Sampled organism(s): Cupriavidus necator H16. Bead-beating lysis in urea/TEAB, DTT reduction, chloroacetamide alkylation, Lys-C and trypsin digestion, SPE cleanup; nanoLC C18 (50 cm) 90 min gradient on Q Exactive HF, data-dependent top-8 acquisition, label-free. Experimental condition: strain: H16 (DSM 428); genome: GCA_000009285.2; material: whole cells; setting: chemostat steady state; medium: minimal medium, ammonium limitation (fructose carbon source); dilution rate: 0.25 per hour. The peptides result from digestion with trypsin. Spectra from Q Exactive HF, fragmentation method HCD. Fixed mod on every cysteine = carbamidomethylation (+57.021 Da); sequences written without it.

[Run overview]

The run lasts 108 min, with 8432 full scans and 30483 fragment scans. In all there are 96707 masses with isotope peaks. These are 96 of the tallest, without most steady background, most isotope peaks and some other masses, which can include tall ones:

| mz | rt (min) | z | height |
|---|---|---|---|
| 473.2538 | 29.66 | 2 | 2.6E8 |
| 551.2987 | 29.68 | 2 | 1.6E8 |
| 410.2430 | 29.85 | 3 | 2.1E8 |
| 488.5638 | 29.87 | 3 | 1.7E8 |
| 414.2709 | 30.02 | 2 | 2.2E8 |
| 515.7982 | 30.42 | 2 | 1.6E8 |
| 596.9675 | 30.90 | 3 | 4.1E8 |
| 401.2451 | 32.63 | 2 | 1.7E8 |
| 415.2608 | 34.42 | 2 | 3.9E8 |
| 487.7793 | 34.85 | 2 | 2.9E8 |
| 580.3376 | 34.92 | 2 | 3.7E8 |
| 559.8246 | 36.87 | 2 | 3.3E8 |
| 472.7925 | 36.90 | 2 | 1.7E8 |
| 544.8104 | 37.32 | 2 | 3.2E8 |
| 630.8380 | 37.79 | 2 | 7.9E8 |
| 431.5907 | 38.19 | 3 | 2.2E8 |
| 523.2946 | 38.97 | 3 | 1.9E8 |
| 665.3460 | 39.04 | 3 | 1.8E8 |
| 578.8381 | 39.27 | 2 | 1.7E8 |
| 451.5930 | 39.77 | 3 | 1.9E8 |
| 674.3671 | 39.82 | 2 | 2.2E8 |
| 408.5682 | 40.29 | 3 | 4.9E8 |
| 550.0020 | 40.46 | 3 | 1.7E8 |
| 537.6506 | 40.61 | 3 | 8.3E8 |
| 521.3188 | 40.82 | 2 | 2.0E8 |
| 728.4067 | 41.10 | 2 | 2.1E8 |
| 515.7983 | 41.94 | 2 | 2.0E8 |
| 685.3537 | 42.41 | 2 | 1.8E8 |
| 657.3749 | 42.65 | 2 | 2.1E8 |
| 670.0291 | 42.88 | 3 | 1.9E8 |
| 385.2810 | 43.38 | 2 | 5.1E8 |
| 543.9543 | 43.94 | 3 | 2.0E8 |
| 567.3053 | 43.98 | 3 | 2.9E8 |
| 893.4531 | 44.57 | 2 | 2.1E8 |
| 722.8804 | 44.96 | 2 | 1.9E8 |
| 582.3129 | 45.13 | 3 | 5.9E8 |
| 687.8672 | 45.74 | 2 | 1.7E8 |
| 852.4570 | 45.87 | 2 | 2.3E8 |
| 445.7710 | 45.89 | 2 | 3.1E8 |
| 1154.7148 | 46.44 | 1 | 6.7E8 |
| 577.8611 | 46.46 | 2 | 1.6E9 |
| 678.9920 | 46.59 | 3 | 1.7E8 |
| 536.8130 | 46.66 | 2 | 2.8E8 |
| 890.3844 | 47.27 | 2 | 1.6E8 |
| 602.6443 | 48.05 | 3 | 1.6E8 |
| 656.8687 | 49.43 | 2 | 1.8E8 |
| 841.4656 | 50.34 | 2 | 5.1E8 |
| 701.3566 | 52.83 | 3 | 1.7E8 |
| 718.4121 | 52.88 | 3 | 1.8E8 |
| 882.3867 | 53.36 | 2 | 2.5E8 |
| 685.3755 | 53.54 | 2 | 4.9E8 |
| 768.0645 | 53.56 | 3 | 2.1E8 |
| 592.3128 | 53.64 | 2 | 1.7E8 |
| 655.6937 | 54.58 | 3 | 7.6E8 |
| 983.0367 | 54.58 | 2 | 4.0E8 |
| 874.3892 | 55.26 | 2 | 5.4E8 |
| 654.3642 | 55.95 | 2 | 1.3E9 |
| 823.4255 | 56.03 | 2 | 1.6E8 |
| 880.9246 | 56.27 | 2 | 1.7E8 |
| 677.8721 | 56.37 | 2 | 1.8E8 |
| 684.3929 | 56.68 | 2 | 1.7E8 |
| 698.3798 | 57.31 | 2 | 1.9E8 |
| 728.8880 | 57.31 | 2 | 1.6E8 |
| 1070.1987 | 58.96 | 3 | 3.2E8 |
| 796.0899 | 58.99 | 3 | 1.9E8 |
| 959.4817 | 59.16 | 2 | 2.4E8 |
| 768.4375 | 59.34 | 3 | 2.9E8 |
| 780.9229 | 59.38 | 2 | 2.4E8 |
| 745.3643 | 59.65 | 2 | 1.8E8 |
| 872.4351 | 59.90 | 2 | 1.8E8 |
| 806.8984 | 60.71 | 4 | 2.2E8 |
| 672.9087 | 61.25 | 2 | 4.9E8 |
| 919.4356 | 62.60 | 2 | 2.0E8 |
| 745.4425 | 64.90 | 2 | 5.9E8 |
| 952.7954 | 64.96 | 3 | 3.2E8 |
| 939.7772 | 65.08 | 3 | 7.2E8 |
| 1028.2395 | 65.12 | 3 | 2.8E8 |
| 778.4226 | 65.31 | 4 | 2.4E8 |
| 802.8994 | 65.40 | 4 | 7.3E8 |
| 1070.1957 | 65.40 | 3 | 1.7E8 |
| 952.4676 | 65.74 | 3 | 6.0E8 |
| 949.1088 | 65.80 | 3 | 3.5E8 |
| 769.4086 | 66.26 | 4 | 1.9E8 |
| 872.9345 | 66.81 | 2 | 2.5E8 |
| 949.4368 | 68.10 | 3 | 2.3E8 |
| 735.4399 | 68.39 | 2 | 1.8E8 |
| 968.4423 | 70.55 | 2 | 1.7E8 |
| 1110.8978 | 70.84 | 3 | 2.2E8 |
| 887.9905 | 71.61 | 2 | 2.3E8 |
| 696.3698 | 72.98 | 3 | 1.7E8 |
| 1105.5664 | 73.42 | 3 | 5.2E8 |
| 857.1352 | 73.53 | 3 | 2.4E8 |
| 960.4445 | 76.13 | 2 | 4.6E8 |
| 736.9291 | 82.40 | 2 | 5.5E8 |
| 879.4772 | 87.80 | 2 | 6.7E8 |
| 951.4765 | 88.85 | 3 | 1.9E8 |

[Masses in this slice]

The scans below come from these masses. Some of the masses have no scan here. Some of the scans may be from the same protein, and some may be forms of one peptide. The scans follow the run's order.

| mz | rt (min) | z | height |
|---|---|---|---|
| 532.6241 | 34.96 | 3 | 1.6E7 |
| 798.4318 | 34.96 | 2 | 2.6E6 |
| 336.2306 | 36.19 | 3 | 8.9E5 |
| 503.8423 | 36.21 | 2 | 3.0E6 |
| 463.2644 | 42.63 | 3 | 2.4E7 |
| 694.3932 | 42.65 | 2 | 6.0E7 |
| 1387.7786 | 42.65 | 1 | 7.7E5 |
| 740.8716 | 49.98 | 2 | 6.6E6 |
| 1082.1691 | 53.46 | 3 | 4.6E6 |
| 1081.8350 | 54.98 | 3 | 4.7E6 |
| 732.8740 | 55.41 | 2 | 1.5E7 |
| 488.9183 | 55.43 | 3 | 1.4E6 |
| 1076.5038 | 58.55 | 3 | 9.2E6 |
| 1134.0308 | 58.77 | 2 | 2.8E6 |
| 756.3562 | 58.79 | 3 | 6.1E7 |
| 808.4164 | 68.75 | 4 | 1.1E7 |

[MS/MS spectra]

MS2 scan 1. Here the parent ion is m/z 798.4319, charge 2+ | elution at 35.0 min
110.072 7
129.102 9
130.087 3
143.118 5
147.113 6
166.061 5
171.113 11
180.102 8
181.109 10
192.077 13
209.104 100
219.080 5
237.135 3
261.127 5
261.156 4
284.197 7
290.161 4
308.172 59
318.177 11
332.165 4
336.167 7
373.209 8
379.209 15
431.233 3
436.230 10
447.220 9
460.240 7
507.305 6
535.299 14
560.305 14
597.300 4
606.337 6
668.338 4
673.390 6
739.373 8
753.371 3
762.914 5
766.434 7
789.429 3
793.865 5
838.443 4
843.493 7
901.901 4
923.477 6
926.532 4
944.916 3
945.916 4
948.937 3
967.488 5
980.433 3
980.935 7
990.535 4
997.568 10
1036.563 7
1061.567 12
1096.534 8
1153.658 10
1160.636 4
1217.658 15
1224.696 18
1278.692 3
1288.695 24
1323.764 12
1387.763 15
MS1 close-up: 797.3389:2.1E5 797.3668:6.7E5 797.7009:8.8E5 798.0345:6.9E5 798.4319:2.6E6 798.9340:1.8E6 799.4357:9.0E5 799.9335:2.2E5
Annotated peaks: imm(H) at 110.072; y1-H2O at 129.102; y1-NH3 at 130.087; y1 at 147.113; a2 at 181.109; b2 at 209.104; internal AM[Oxidation] at 219.080; internal HV at 237.135; y2 at 261.156; b3-H2O at 290.161; b3 at 308.172; y3 at 318.177; b4 at 379.209; b5 at 436.230; y4 at 447.220; a6 at 507.305; b6 at 535.299; y5 at 560.305; b7 at 606.337; y6 at 673.390; b8 at 753.371; y15 2+ at 762.914; parent-CH4SO 2+ at 766.434; parent-H2O 2+ at 789.429; y8 at 843.493; b10 at 923.477; y9-CH4SO at 926.532; y9 at 990.535; y10-CH4SO at 997.568; b11 at 1036.563; y10 at 1061.567; y12-CH4SO at 1153.658; y11 at 1160.636; y12 at 1217.658; y13-CH4SO at 1224.696; b13 at 1278.692; y13 at 1288.695; y14-CH4SO at 1323.764; y14 at 1387.763
Peptide call: AHVAGVAM[Oxidation]GLILEGNK 0.99
Source protein: Polyribonucleotide nucleotidyltransferase (pnp, Q0KCT4)
Probable co-eluting peptide: VALM[Oxidation]ASSEGGM[Oxidation]DIEEVAAHSPEK/3 at m/z 797.37, with b2 at 171.113; b3 at 284.197; y3 at 373.209; b4 at 431.233; y4 at 460.240; y5 at 597.300; y6 at 668.338; y7 at 739.373; y8 at 838.443; y9 at 967.488; y10 at 1096.534

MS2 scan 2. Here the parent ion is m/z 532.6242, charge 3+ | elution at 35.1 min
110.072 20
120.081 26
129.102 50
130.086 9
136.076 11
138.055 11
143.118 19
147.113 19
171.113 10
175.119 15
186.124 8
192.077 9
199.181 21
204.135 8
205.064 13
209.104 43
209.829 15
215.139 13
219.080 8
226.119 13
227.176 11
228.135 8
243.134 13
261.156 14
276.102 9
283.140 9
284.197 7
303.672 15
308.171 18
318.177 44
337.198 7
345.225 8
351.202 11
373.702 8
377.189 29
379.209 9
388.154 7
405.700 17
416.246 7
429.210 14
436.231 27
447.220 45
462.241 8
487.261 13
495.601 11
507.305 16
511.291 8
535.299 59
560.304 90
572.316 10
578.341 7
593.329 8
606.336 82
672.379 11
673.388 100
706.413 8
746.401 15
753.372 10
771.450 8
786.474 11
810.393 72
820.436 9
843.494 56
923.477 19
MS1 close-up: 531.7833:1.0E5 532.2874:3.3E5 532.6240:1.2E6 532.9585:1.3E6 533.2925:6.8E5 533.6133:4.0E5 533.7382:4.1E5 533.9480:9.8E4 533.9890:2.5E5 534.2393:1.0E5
The same neutral mass as scan 1, in a different charge state and at about the same time. The peaks in common include that scan's b10, y1, y2, y3, y4, y5, y6 and y8.
Annotated peaks: imm(H) at 110.072; y1-H2O at 129.102; y1-NH3 at 130.086; internal VA-CO at 143.118; y1 at 147.113; internal VA at 171.113; internal LI-CO at 199.181; internal M[Oxidation]G at 205.064; b2 at 209.104; internal LE-CO at 215.139; internal AM[Oxidation] at 219.080; internal LI at 227.176; internal VAG at 228.135; internal LE at 243.134; y2 at 261.156; internal AM[Oxidation]G at 276.102; internal GLI at 284.197; b7 2+ at 303.672; b3 at 308.171; y3 at 318.177; y6 2+ at 337.198; b8 2+ at 377.189; b4 at 379.209; b9 2+ at 405.700; y4-H2O at 429.210; b5 at 436.231; y4 at 447.220; b10 2+ at 462.241; a6 at 507.305; parent-CH4SO 3+ at 511.291; b6 at 535.299; y5 at 560.304; a7 at 578.341; b7 at 606.336; y6 at 673.388; b8 at 753.372; y7 at 786.474; b9 at 810.393; y8 at 843.494; b10 at 923.477
Peptide call: AHVAGVAM[Oxidation]GLILEGNK 0.99
Source protein: Polyribonucleotide nucleotidyltransferase (pnp, Q0KCT4)

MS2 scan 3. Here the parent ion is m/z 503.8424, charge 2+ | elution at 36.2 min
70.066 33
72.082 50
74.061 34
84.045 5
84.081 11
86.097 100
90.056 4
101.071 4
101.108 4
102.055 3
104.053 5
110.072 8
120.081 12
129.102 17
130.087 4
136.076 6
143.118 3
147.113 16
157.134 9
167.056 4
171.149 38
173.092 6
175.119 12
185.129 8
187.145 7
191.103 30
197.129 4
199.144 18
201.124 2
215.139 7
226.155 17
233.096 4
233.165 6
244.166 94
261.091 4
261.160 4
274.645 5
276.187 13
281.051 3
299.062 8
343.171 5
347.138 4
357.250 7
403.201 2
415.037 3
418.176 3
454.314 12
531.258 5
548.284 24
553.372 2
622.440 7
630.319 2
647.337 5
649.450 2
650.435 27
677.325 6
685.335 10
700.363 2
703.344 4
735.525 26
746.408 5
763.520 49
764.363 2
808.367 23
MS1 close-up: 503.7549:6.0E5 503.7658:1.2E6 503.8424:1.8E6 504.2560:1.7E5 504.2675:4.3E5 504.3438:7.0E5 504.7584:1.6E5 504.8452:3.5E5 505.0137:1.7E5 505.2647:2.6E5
Annotated peaks: imm(P) at 70.066; imm(V) at 72.082; imm(K-NH3) at 84.081; imm(L/I) at 86.097; imm(K) at 101.108; y1-H2O at 129.102; y1-NH3 at 130.087; y1 at 147.113; internal AL-CO at 157.134; internal AL at 185.129; internal PV at 197.129; y2-H2O at 226.155; y2 at 244.166; b5 2+ at 276.187; y3 at 357.250; b4 at 454.314; y5 at 553.372; a6 at 622.440; b6 at 650.435; a7 at 735.525; b7 at 763.520
Peptide call: RALIPVLPK 0.99
Source protein: Polyribonucleotide nucleotidyltransferase (pnp, Q0KCT4)

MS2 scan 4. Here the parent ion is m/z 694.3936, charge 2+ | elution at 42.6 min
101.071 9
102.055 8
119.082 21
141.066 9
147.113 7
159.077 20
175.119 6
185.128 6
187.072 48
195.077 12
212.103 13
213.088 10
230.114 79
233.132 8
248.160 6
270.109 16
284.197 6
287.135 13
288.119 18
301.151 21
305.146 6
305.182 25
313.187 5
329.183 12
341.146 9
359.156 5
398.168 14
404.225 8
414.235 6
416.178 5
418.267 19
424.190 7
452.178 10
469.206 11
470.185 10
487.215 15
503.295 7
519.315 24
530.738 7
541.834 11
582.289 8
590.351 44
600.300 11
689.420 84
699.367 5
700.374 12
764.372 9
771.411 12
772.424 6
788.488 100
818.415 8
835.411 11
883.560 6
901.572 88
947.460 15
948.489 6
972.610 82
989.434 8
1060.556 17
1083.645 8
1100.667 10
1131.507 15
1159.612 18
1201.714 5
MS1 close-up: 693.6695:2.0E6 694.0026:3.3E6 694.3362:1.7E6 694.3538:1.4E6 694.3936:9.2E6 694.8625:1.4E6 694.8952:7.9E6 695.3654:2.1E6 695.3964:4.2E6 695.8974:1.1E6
Annotated peaks: imm(Q) at 101.071; imm(E) at 102.055; y1 at 147.113; a2 at 159.077; internal AL at 185.128; b2 at 187.072; internal TQ-H2O at 212.103; internal TQ at 230.114; y2 at 248.160; b3-H2O at 270.109; internal ALV at 284.197; b3 at 288.119; internal TQA at 301.151; y3 at 305.182; internal QAL at 313.187; internal ETQ-H2O at 341.146; internal ETQ at 359.156; b4-H2O at 398.168; internal TQAL at 414.235; b4 at 416.178; y4 at 418.267; b5-H2O at 469.206; b5-NH3 at 470.185; b5 at 487.215; y5 at 519.315; y11-H2O 2+ at 541.834; b6-H2O at 582.289; y6 at 590.351; b6 at 600.300; y7 at 689.420; b7 at 699.367; y8 at 788.488; y9-H2O at 883.560; y9 at 901.572; y10 at 972.610; y11-NH3 at 1083.645; y11 at 1100.667; y12 at 1201.714
Peptide call: GETQALVVATLGTK 0.99
Source protein: Polyribonucleotide nucleotidyltransferase (pnp, Q0KCT4)
Probable co-eluting peptide: TRGWEETEAALANM[Oxidation]VSAAR/3 at m/z 693.67, with y1 at 175.119; y4 at 404.225; y5 at 503.295; y7 at 764.372; y8 at 835.411; y9 at 948.489; b8 at 989.434; b10 at 1131.507

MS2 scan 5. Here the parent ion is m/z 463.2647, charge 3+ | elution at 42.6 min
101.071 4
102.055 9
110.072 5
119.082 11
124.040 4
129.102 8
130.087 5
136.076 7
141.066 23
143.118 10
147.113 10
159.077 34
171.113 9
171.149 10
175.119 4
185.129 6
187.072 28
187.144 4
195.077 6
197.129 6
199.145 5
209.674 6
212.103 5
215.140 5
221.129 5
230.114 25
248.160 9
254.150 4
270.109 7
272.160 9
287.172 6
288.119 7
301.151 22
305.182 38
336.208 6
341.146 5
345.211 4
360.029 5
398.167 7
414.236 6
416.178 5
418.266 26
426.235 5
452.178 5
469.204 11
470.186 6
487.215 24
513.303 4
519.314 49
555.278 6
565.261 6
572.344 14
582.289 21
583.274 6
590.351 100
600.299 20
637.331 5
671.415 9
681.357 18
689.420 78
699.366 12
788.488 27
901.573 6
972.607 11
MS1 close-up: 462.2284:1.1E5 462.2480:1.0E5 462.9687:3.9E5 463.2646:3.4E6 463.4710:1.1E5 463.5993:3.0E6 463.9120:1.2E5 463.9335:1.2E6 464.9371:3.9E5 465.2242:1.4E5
Same neutral mass as scan 4, at another charge and at about the same time. Shared peaks include scan 4's y3, y4, y5, y6, y7, y8, y9 and y10.
Annotated peaks: imm(Q) at 101.071; imm(E) at 102.055; y1-H2O at 129.102; y1-NH3 at 130.087; internal VA-CO at 143.118; y1 at 147.113; a2 at 159.077; internal VA at 171.113; internal VV-CO at 171.149; internal AL at 185.129; b2 at 187.072; internal TL-CO at 187.144; internal TL-H2O at 197.129; internal VV at 199.145; internal TQ-H2O at 212.103; internal TL at 215.140; internal TQ at 230.114; y2 at 248.160; internal VAT-H2O at 254.150; b3-H2O at 270.109; internal VAT at 272.160; y3-H2O at 287.172; b3 at 288.119; internal TQA at 301.151; y3 at 305.182; y7-H2O 2+ at 336.208; y7 2+ at 345.211; b4-H2O at 398.167; internal TQAL at 414.236; b4 at 416.178; y4 at 418.266; b5-H2O at 469.204; b5-NH3 at 470.186; b5 at 487.215; y5 at 519.314; y6-H2O at 572.344; b6-H2O at 582.289; b6-NH3 at 583.274; y6 at 590.351; b6 at 600.299; y7-H2O at 671.415; b7-H2O at 681.357; y7 at 689.420; b7 at 699.366; y8 at 788.488; y9 at 901.573; y10 at 972.607
Peptide call: GETQALVVATLGTK 0.99
Source protein: Polyribonucleotide nucleotidyltransferase (pnp, Q0KCT4)

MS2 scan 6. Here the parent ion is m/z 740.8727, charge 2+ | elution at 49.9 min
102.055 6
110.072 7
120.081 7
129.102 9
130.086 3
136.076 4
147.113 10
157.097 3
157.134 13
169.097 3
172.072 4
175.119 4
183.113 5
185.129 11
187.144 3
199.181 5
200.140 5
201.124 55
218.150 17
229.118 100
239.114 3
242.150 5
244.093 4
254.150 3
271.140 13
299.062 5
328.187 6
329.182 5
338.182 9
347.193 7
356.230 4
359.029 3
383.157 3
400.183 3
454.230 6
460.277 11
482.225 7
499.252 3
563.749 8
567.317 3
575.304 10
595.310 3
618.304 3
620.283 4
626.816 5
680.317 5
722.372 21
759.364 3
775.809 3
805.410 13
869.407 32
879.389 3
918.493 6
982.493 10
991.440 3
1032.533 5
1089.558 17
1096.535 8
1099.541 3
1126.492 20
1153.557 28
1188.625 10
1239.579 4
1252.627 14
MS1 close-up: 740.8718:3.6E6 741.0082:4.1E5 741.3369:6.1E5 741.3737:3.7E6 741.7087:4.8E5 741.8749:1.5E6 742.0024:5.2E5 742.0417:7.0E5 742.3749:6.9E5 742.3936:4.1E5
Annotated peaks: imm(E) at 102.055; imm(F) at 120.081; y1-H2O at 129.102; y1-NH3 at 130.086; y1 at 147.113; internal VG at 157.097; internal GN at 172.072; y2-H2O at 200.140; a2 at 201.124; y2 at 218.150; b2 at 229.118; internal VGN at 271.140; b3 at 328.187; y3-H2O at 329.182; y3 at 347.193; internal EVGN at 400.183; y4 at 460.277; b5-NH3 at 482.225; b5 at 499.252; y5 at 575.304; b6-NH3 at 595.310; y11-NH3 2+ at 618.304; y11 2+ at 626.816; y6 at 722.372; b7 at 759.364; y7-CH4SO at 805.410; y7 at 869.407; y8-CH4SO at 918.493; y8 at 982.493; y9-CH4SO at 1032.533; y10-CH4SO at 1089.558; y9 at 1096.535; y10 at 1153.557; y11-CH4SO at 1188.625; y11 at 1252.627
Peptide call: VEVGNIM[Oxidation]FDLEAK 0.99
Source protein: Polyribonucleotide nucleotidyltransferase (pnp, Q0KCT4)

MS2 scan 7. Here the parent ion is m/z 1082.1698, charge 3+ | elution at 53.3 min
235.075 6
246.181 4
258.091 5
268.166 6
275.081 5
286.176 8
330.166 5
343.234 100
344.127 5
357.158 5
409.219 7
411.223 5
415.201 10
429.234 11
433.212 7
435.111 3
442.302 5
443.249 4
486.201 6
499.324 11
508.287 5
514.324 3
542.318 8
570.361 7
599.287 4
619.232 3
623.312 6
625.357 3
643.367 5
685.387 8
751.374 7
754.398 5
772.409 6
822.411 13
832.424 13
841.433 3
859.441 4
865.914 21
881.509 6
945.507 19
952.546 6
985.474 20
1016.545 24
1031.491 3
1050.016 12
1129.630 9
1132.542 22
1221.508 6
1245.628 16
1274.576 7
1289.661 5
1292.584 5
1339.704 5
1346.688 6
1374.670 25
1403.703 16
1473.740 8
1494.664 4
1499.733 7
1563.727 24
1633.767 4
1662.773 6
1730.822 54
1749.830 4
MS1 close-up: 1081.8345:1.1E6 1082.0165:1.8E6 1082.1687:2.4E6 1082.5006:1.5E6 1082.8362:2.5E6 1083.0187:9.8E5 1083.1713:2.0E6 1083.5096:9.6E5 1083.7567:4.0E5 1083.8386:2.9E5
Annotated peaks: y2 at 246.181; internal CGG at 275.081; internal SEI at 330.166; y3 at 343.234; b4-H2O at 411.223; b4 at 429.234; internal CGGC at 435.111; y4 at 442.302; y5 at 499.324; a5 at 514.324; b5 at 542.318; y6 at 570.361; b6-H2O at 625.357; b6 at 643.367; y7 at 685.387; b7-H2O at 754.398; b7 at 772.409; y8 at 832.424; b8-H2O at 841.433; b8 at 859.441; y9-CH4SO at 881.509; y9 at 945.507; y10-CH4SO at 952.546; y10 at 1016.545; b10 at 1031.491; y11 at 1129.630; b13-H2O at 1274.576; y12 at 1289.661; b13 at 1292.584; y14-CH4SO at 1339.704; y13 at 1346.688; y14 at 1403.703; b15 at 1494.664; y15-CH4SO at 1499.733; y15 at 1563.727; y17 at 1749.830
Peptide call: LVSEITESN[Deamidated]GSSSMASVCGGCLALM[Oxidation]DAGVPVK at M+1 0.90
Source protein: Polyribonucleotide nucleotidyltransferase (pnp, Q0KCT4)

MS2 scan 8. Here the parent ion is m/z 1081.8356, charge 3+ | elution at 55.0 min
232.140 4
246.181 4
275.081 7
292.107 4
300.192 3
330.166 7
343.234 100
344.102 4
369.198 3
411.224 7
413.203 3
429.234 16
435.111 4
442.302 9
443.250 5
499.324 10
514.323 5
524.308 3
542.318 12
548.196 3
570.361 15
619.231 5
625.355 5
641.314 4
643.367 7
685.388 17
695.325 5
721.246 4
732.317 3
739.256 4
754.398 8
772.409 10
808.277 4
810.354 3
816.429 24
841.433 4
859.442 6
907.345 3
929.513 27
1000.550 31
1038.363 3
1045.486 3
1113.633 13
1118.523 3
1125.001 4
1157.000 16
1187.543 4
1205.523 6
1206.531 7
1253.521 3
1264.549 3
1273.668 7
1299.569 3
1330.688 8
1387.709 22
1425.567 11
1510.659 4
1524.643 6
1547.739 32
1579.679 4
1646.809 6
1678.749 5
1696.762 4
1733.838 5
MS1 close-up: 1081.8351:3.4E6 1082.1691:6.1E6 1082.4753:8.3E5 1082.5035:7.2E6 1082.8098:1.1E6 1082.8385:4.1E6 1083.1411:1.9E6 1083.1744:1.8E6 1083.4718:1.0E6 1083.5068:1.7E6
Annotated peaks: y2 at 246.181; internal CGG at 275.081; b3 at 300.192; internal SEI at 330.166; y3 at 343.234; b4-H2O at 411.224; b4 at 429.234; internal CGGC at 435.111; y4 at 442.302; y5 at 499.324; a5 at 514.323; b5-H2O at 524.308; b5 at 542.318; y6 at 570.361; b6-H2O at 625.355; b6 at 643.367; y7 at 685.388; b7-H2O at 754.398; b7 at 772.409; y8 at 816.429; b8-H2O at 841.433; b8 at 859.442; y9 at 929.513; y10 at 1000.550; y11 at 1113.633; b11 at 1118.523; b12-H2O at 1187.543; y12 at 1273.668; y13 at 1330.688; y14 at 1387.709; b15 at 1510.659; y15 at 1547.739; b16-H2O at 1579.679; y16 at 1646.809; b17-H2O at 1678.749; b17 at 1696.762; y17 at 1733.838
Peptide call: LVSEITESN[Deamidated]GSSSM[Oxidation]ASVCGGCLALMDAGVPVK 0.90
Source protein: Polyribonucleotide nucleotidyltransferase (pnp, Q0KCT4)

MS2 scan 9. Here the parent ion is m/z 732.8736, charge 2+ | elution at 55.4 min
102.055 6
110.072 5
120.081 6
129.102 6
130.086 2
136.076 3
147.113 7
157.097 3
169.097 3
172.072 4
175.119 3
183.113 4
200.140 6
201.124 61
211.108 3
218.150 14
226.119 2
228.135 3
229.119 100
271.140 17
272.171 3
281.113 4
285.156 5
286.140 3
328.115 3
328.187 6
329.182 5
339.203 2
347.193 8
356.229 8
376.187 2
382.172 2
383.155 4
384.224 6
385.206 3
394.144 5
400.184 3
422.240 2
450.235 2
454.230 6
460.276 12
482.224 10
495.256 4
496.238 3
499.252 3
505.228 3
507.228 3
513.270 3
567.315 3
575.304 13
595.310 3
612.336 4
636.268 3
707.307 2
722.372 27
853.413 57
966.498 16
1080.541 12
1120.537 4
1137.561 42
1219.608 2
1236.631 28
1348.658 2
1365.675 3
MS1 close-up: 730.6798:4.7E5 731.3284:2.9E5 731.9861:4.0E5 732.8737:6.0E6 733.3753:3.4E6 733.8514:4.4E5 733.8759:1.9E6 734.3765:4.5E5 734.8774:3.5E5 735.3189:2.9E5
Compared with scan 6, the neutral mass is about 16.00 Da lighter. Shared peaks include scan 6's b3, b5, y1, y2, y3, y4, y5 and y6. Shifted by that mass: that scan's y7 to 853.413, y8 to 966.498, y9 to 1080.541, y10 to 1137.561, y11 to 1236.631.
Annotated peaks: imm(E) at 102.055; imm(F) at 120.081; y1-H2O at 129.102; y1-NH3 at 130.086; y1 at 147.113; internal VG at 157.097; internal GN at 172.072; y2-H2O at 200.140; a2 at 201.124; b2-H2O at 211.108; y2 at 218.150; internal NI at 228.135; b2 at 229.119; internal VGN at 271.140; internal GNI at 285.156; internal EVG at 286.140; b3 at 328.187; y3-H2O at 329.182; y3 at 347.193; internal FDL at 376.187; internal VGNI at 384.224; b4 at 385.206; internal MFD at 394.144; internal EVGN at 400.184; y4 at 460.276; b5-NH3 at 482.224; b5 at 499.252; internal FDLE at 505.228; internal IMFD at 507.228; y5 at 575.304; b6-NH3 at 595.310; b6 at 612.336; y6 at 722.372; y7 at 853.413; y8 at 966.498; y9 at 1080.541; y10-NH3 at 1120.537; y10 at 1137.561; y11-NH3 at 1219.608; y11 at 1236.631; y12-NH3 at 1348.658; y12 at 1365.675
Peptide call: VEVGNIMFDLEAK 0.99
Source protein: Polyribonucleotide nucleotidyltransferase (pnp, Q0KCT4)

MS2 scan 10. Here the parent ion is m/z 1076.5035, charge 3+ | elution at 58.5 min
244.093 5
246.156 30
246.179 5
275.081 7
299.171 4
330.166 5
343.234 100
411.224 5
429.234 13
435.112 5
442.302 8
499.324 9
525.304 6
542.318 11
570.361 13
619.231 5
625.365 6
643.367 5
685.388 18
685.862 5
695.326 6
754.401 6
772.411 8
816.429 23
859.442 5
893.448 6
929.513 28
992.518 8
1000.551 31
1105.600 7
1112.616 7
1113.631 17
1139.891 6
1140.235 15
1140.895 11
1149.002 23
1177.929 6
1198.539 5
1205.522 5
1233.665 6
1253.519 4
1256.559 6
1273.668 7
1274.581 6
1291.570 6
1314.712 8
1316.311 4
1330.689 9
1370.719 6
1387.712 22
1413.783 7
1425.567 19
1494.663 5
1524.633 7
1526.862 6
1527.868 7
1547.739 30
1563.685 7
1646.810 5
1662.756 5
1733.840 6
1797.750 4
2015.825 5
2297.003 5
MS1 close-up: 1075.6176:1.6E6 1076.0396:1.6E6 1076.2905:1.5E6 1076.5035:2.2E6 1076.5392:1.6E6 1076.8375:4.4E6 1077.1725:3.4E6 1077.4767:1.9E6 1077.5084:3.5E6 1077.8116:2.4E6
Against scan 8, this peptide measures about 16.00 Da lighter. Shared peaks include that scan's y10, y11, y12, y13, y14, y15, y16 and y17. Shifted by that mass: scan 8's b15 to 1494.663.
Annotated peaks: internal DAG at 244.093; y2 at 246.179; internal CGG at 275.081; internal SEI at 330.166; y3 at 343.234; b4-H2O at 411.224; b4 at 429.234; internal CGGC at 435.112; y4 at 442.302; y5 at 499.324; b5 at 542.318; y6 at 570.361; b6 at 643.367; y7 at 685.388; b7-H2O at 754.401; b7 at 772.411; y8 at 816.429; b8 at 859.442; y9 at 929.513; y10 at 1000.551; y11 at 1113.631; y12 at 1273.668; b13-H2O at 1274.581; y13 at 1330.689; y14 at 1387.712; b15 at 1494.663; y15 at 1547.739; b16-H2O at 1563.685; y16 at 1646.810; b17-H2O at 1662.756; y17 at 1733.840
Peptide call: LVSEITESN[Deamidated]GSSSMASVCGGCLALMDAGVPVK 0.90
Source protein: Polyribonucleotide nucleotidyltransferase (pnp, Q0KCT4)

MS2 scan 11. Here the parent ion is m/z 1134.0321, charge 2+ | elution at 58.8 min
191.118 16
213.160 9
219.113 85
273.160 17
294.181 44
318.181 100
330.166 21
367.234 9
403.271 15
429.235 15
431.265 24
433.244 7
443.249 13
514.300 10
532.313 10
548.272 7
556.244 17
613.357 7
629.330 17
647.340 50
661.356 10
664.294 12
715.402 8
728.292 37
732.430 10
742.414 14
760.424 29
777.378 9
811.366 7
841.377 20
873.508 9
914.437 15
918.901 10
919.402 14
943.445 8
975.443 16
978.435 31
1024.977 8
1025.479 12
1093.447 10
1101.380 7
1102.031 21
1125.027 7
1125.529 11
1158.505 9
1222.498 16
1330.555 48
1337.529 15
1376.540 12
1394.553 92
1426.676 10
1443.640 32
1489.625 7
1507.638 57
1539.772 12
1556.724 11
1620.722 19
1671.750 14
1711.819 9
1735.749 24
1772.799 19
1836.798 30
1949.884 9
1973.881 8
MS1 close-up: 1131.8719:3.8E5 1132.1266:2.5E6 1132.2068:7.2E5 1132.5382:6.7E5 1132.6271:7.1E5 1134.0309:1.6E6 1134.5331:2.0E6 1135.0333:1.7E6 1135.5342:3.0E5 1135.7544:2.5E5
Annotated peaks: a2 at 191.118; internal VL at 213.160; b2 at 219.113; y2 at 294.181; b3 at 318.181; internal LTD at 330.166; a4 at 403.271; internal VLTD at 429.235; b4 at 431.265; internal LTDI at 443.249; b5-H2O at 514.300; b5 at 532.313; y4 at 556.244; b6-H2O at 629.330; b6 at 647.340; y6-CH4SO at 664.294; y6 at 728.292; a7 at 732.430; b7-H2O at 742.414; b7 at 760.424; y7-CH4SO at 777.378; y7 at 841.377; b8 at 873.508; y8-CH4SO at 914.437; y16 2+ at 918.901; y16 2+ isotope at 919.402; y17-CH4SO 2+ at 943.445; y17 2+ at 975.443; y8 at 978.435; y18 2+ at 1024.977; y18 2+ isotope at 1025.479; parent-CH4SO 2+ at 1102.031; parent-H2O 2+ at 1125.027; parent-H2O 2+ isotope at 1125.529; y10-CH4SO at 1158.505; y10 at 1222.498; y12-CH4SO at 1330.555; y11 at 1337.529; y12-H2O at 1376.540; y12 at 1394.553; b13 at 1426.676; y13-CH4SO at 1443.640; y13-H2O at 1489.625; y13 at 1507.638; b14 at 1539.772; y14-CH4SO at 1556.724; y14 at 1620.722; y15-CH4SO at 1671.750; b16 at 1711.819; y15 at 1735.749; y16-CH4SO at 1772.799; y16 at 1836.798; y17 at 1949.884; b18 at 1973.881
Peptide call: FAVLTDILGDEDHLGDM[Oxidation]DFK 0.99
Source protein: Polyribonucleotide nucleotidyltransferase (pnp, Q0KCT4)

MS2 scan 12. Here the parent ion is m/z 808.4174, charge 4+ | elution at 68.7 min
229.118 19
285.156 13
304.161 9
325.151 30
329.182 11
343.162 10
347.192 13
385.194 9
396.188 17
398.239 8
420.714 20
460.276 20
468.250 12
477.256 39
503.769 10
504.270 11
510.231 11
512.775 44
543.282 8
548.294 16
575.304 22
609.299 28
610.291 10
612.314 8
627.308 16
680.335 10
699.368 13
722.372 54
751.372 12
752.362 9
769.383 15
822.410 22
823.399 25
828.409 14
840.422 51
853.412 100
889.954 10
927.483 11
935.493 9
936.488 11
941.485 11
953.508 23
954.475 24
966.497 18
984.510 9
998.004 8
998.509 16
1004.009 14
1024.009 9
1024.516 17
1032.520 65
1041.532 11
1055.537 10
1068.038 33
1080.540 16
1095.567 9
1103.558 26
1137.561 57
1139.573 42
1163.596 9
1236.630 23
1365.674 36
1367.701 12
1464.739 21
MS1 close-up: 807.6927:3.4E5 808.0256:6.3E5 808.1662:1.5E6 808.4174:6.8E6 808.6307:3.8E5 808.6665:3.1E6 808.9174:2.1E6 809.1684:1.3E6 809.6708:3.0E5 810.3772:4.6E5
Annotated peaks: b2 at 229.118; internal VNA at 285.156; b3-H2O at 325.151; y3-H2O at 329.182; b3 at 343.162; y3 at 347.192; b4-H2O at 396.188; y4 at 460.276; b5-H2O at 510.231; y5 at 575.304; b6-H2O at 609.299; b6 at 627.308; b7-H2O at 680.335; y6 at 722.372; b8-H2O at 751.372; b8-NH3 at 752.362; b8 at 769.383; b9-H2O at 822.410; b9-NH3 at 823.399; b9 at 840.422; y7 at 853.412; y16 2+ at 889.954; b10-H2O at 935.493; b10-H2O isotope at 936.488; b10 at 953.508; y17 2+ at 954.475; y8 at 966.497; y18 2+ at 1004.009; y19-NH3 2+ at 1024.009; y19-NH3 2+ isotope at 1024.516; y19 2+ at 1032.520; y20 2+ at 1068.038; y9 at 1080.540; y21 2+ at 1103.558; y10 at 1137.561; y11 at 1236.630; y12 at 1365.674; y13 at 1464.739
Peptide call: EVNANVAAALAAAGVEADKVEVGNIMFDLEAK at M+1 0.99
Source protein: Polyribonucleotide nucleotidyltransferase (pnp, Q0KCT4)

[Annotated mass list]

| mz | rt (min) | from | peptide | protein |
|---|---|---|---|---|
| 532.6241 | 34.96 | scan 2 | AHVAGVAM[Oxidation]GLILEGNK | pnp |
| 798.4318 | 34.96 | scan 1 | AHVAGVAM[Oxidation]GLILEGNK | pnp |
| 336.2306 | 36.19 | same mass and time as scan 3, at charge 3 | RALIPVLPK | pnp |
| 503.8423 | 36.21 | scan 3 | RALIPVLPK | pnp |
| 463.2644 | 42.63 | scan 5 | GETQALVVATLGTK | pnp |
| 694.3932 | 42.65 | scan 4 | GETQALVVATLGTK | pnp |
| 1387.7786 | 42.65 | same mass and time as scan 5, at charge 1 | GETQALVVATLGTK | pnp |
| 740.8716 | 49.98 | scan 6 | VEVGNIM[Oxidation]FDLEAK | pnp |
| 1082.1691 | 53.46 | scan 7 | LVSEITESN[Deamidated]GSSSMASVCGGCLALM[Oxidation]DAGVPVK at M+1 | pnp |
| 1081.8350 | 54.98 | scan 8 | LVSEITESN[Deamidated]GSSSM[Oxidation]ASVCGGCLALMDAGVPVK | pnp |
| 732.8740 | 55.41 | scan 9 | VEVGNIMFDLEAK | pnp |
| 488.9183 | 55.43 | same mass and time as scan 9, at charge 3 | VEVGNIMFDLEAK | pnp |
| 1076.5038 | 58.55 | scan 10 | LVSEITESN[Deamidated]GSSSMASVCGGCLALMDAGVPVK | pnp |
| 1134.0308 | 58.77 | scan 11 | FAVLTDILGDEDHLGDM[Oxidation]DFK | pnp |
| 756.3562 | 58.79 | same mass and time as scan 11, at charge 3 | FAVLTDILGDEDHLGDM[Oxidation]DFK | pnp |
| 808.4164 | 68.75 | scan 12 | EVNANVAAALAAAGVEADKVEVGNIMFDLEAK at M+1 | pnp |

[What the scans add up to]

- Scans 1, 2, 3, 4, 5, 6, 7, 8, 9, 10, 11 and 12: 7 peptides of Polyribonucleotide nucleotidyltransferase (pnp, Q0KCT4). These scans cover residues 274-305, 348-361, 411-419 and 429-496 of its 723 residues.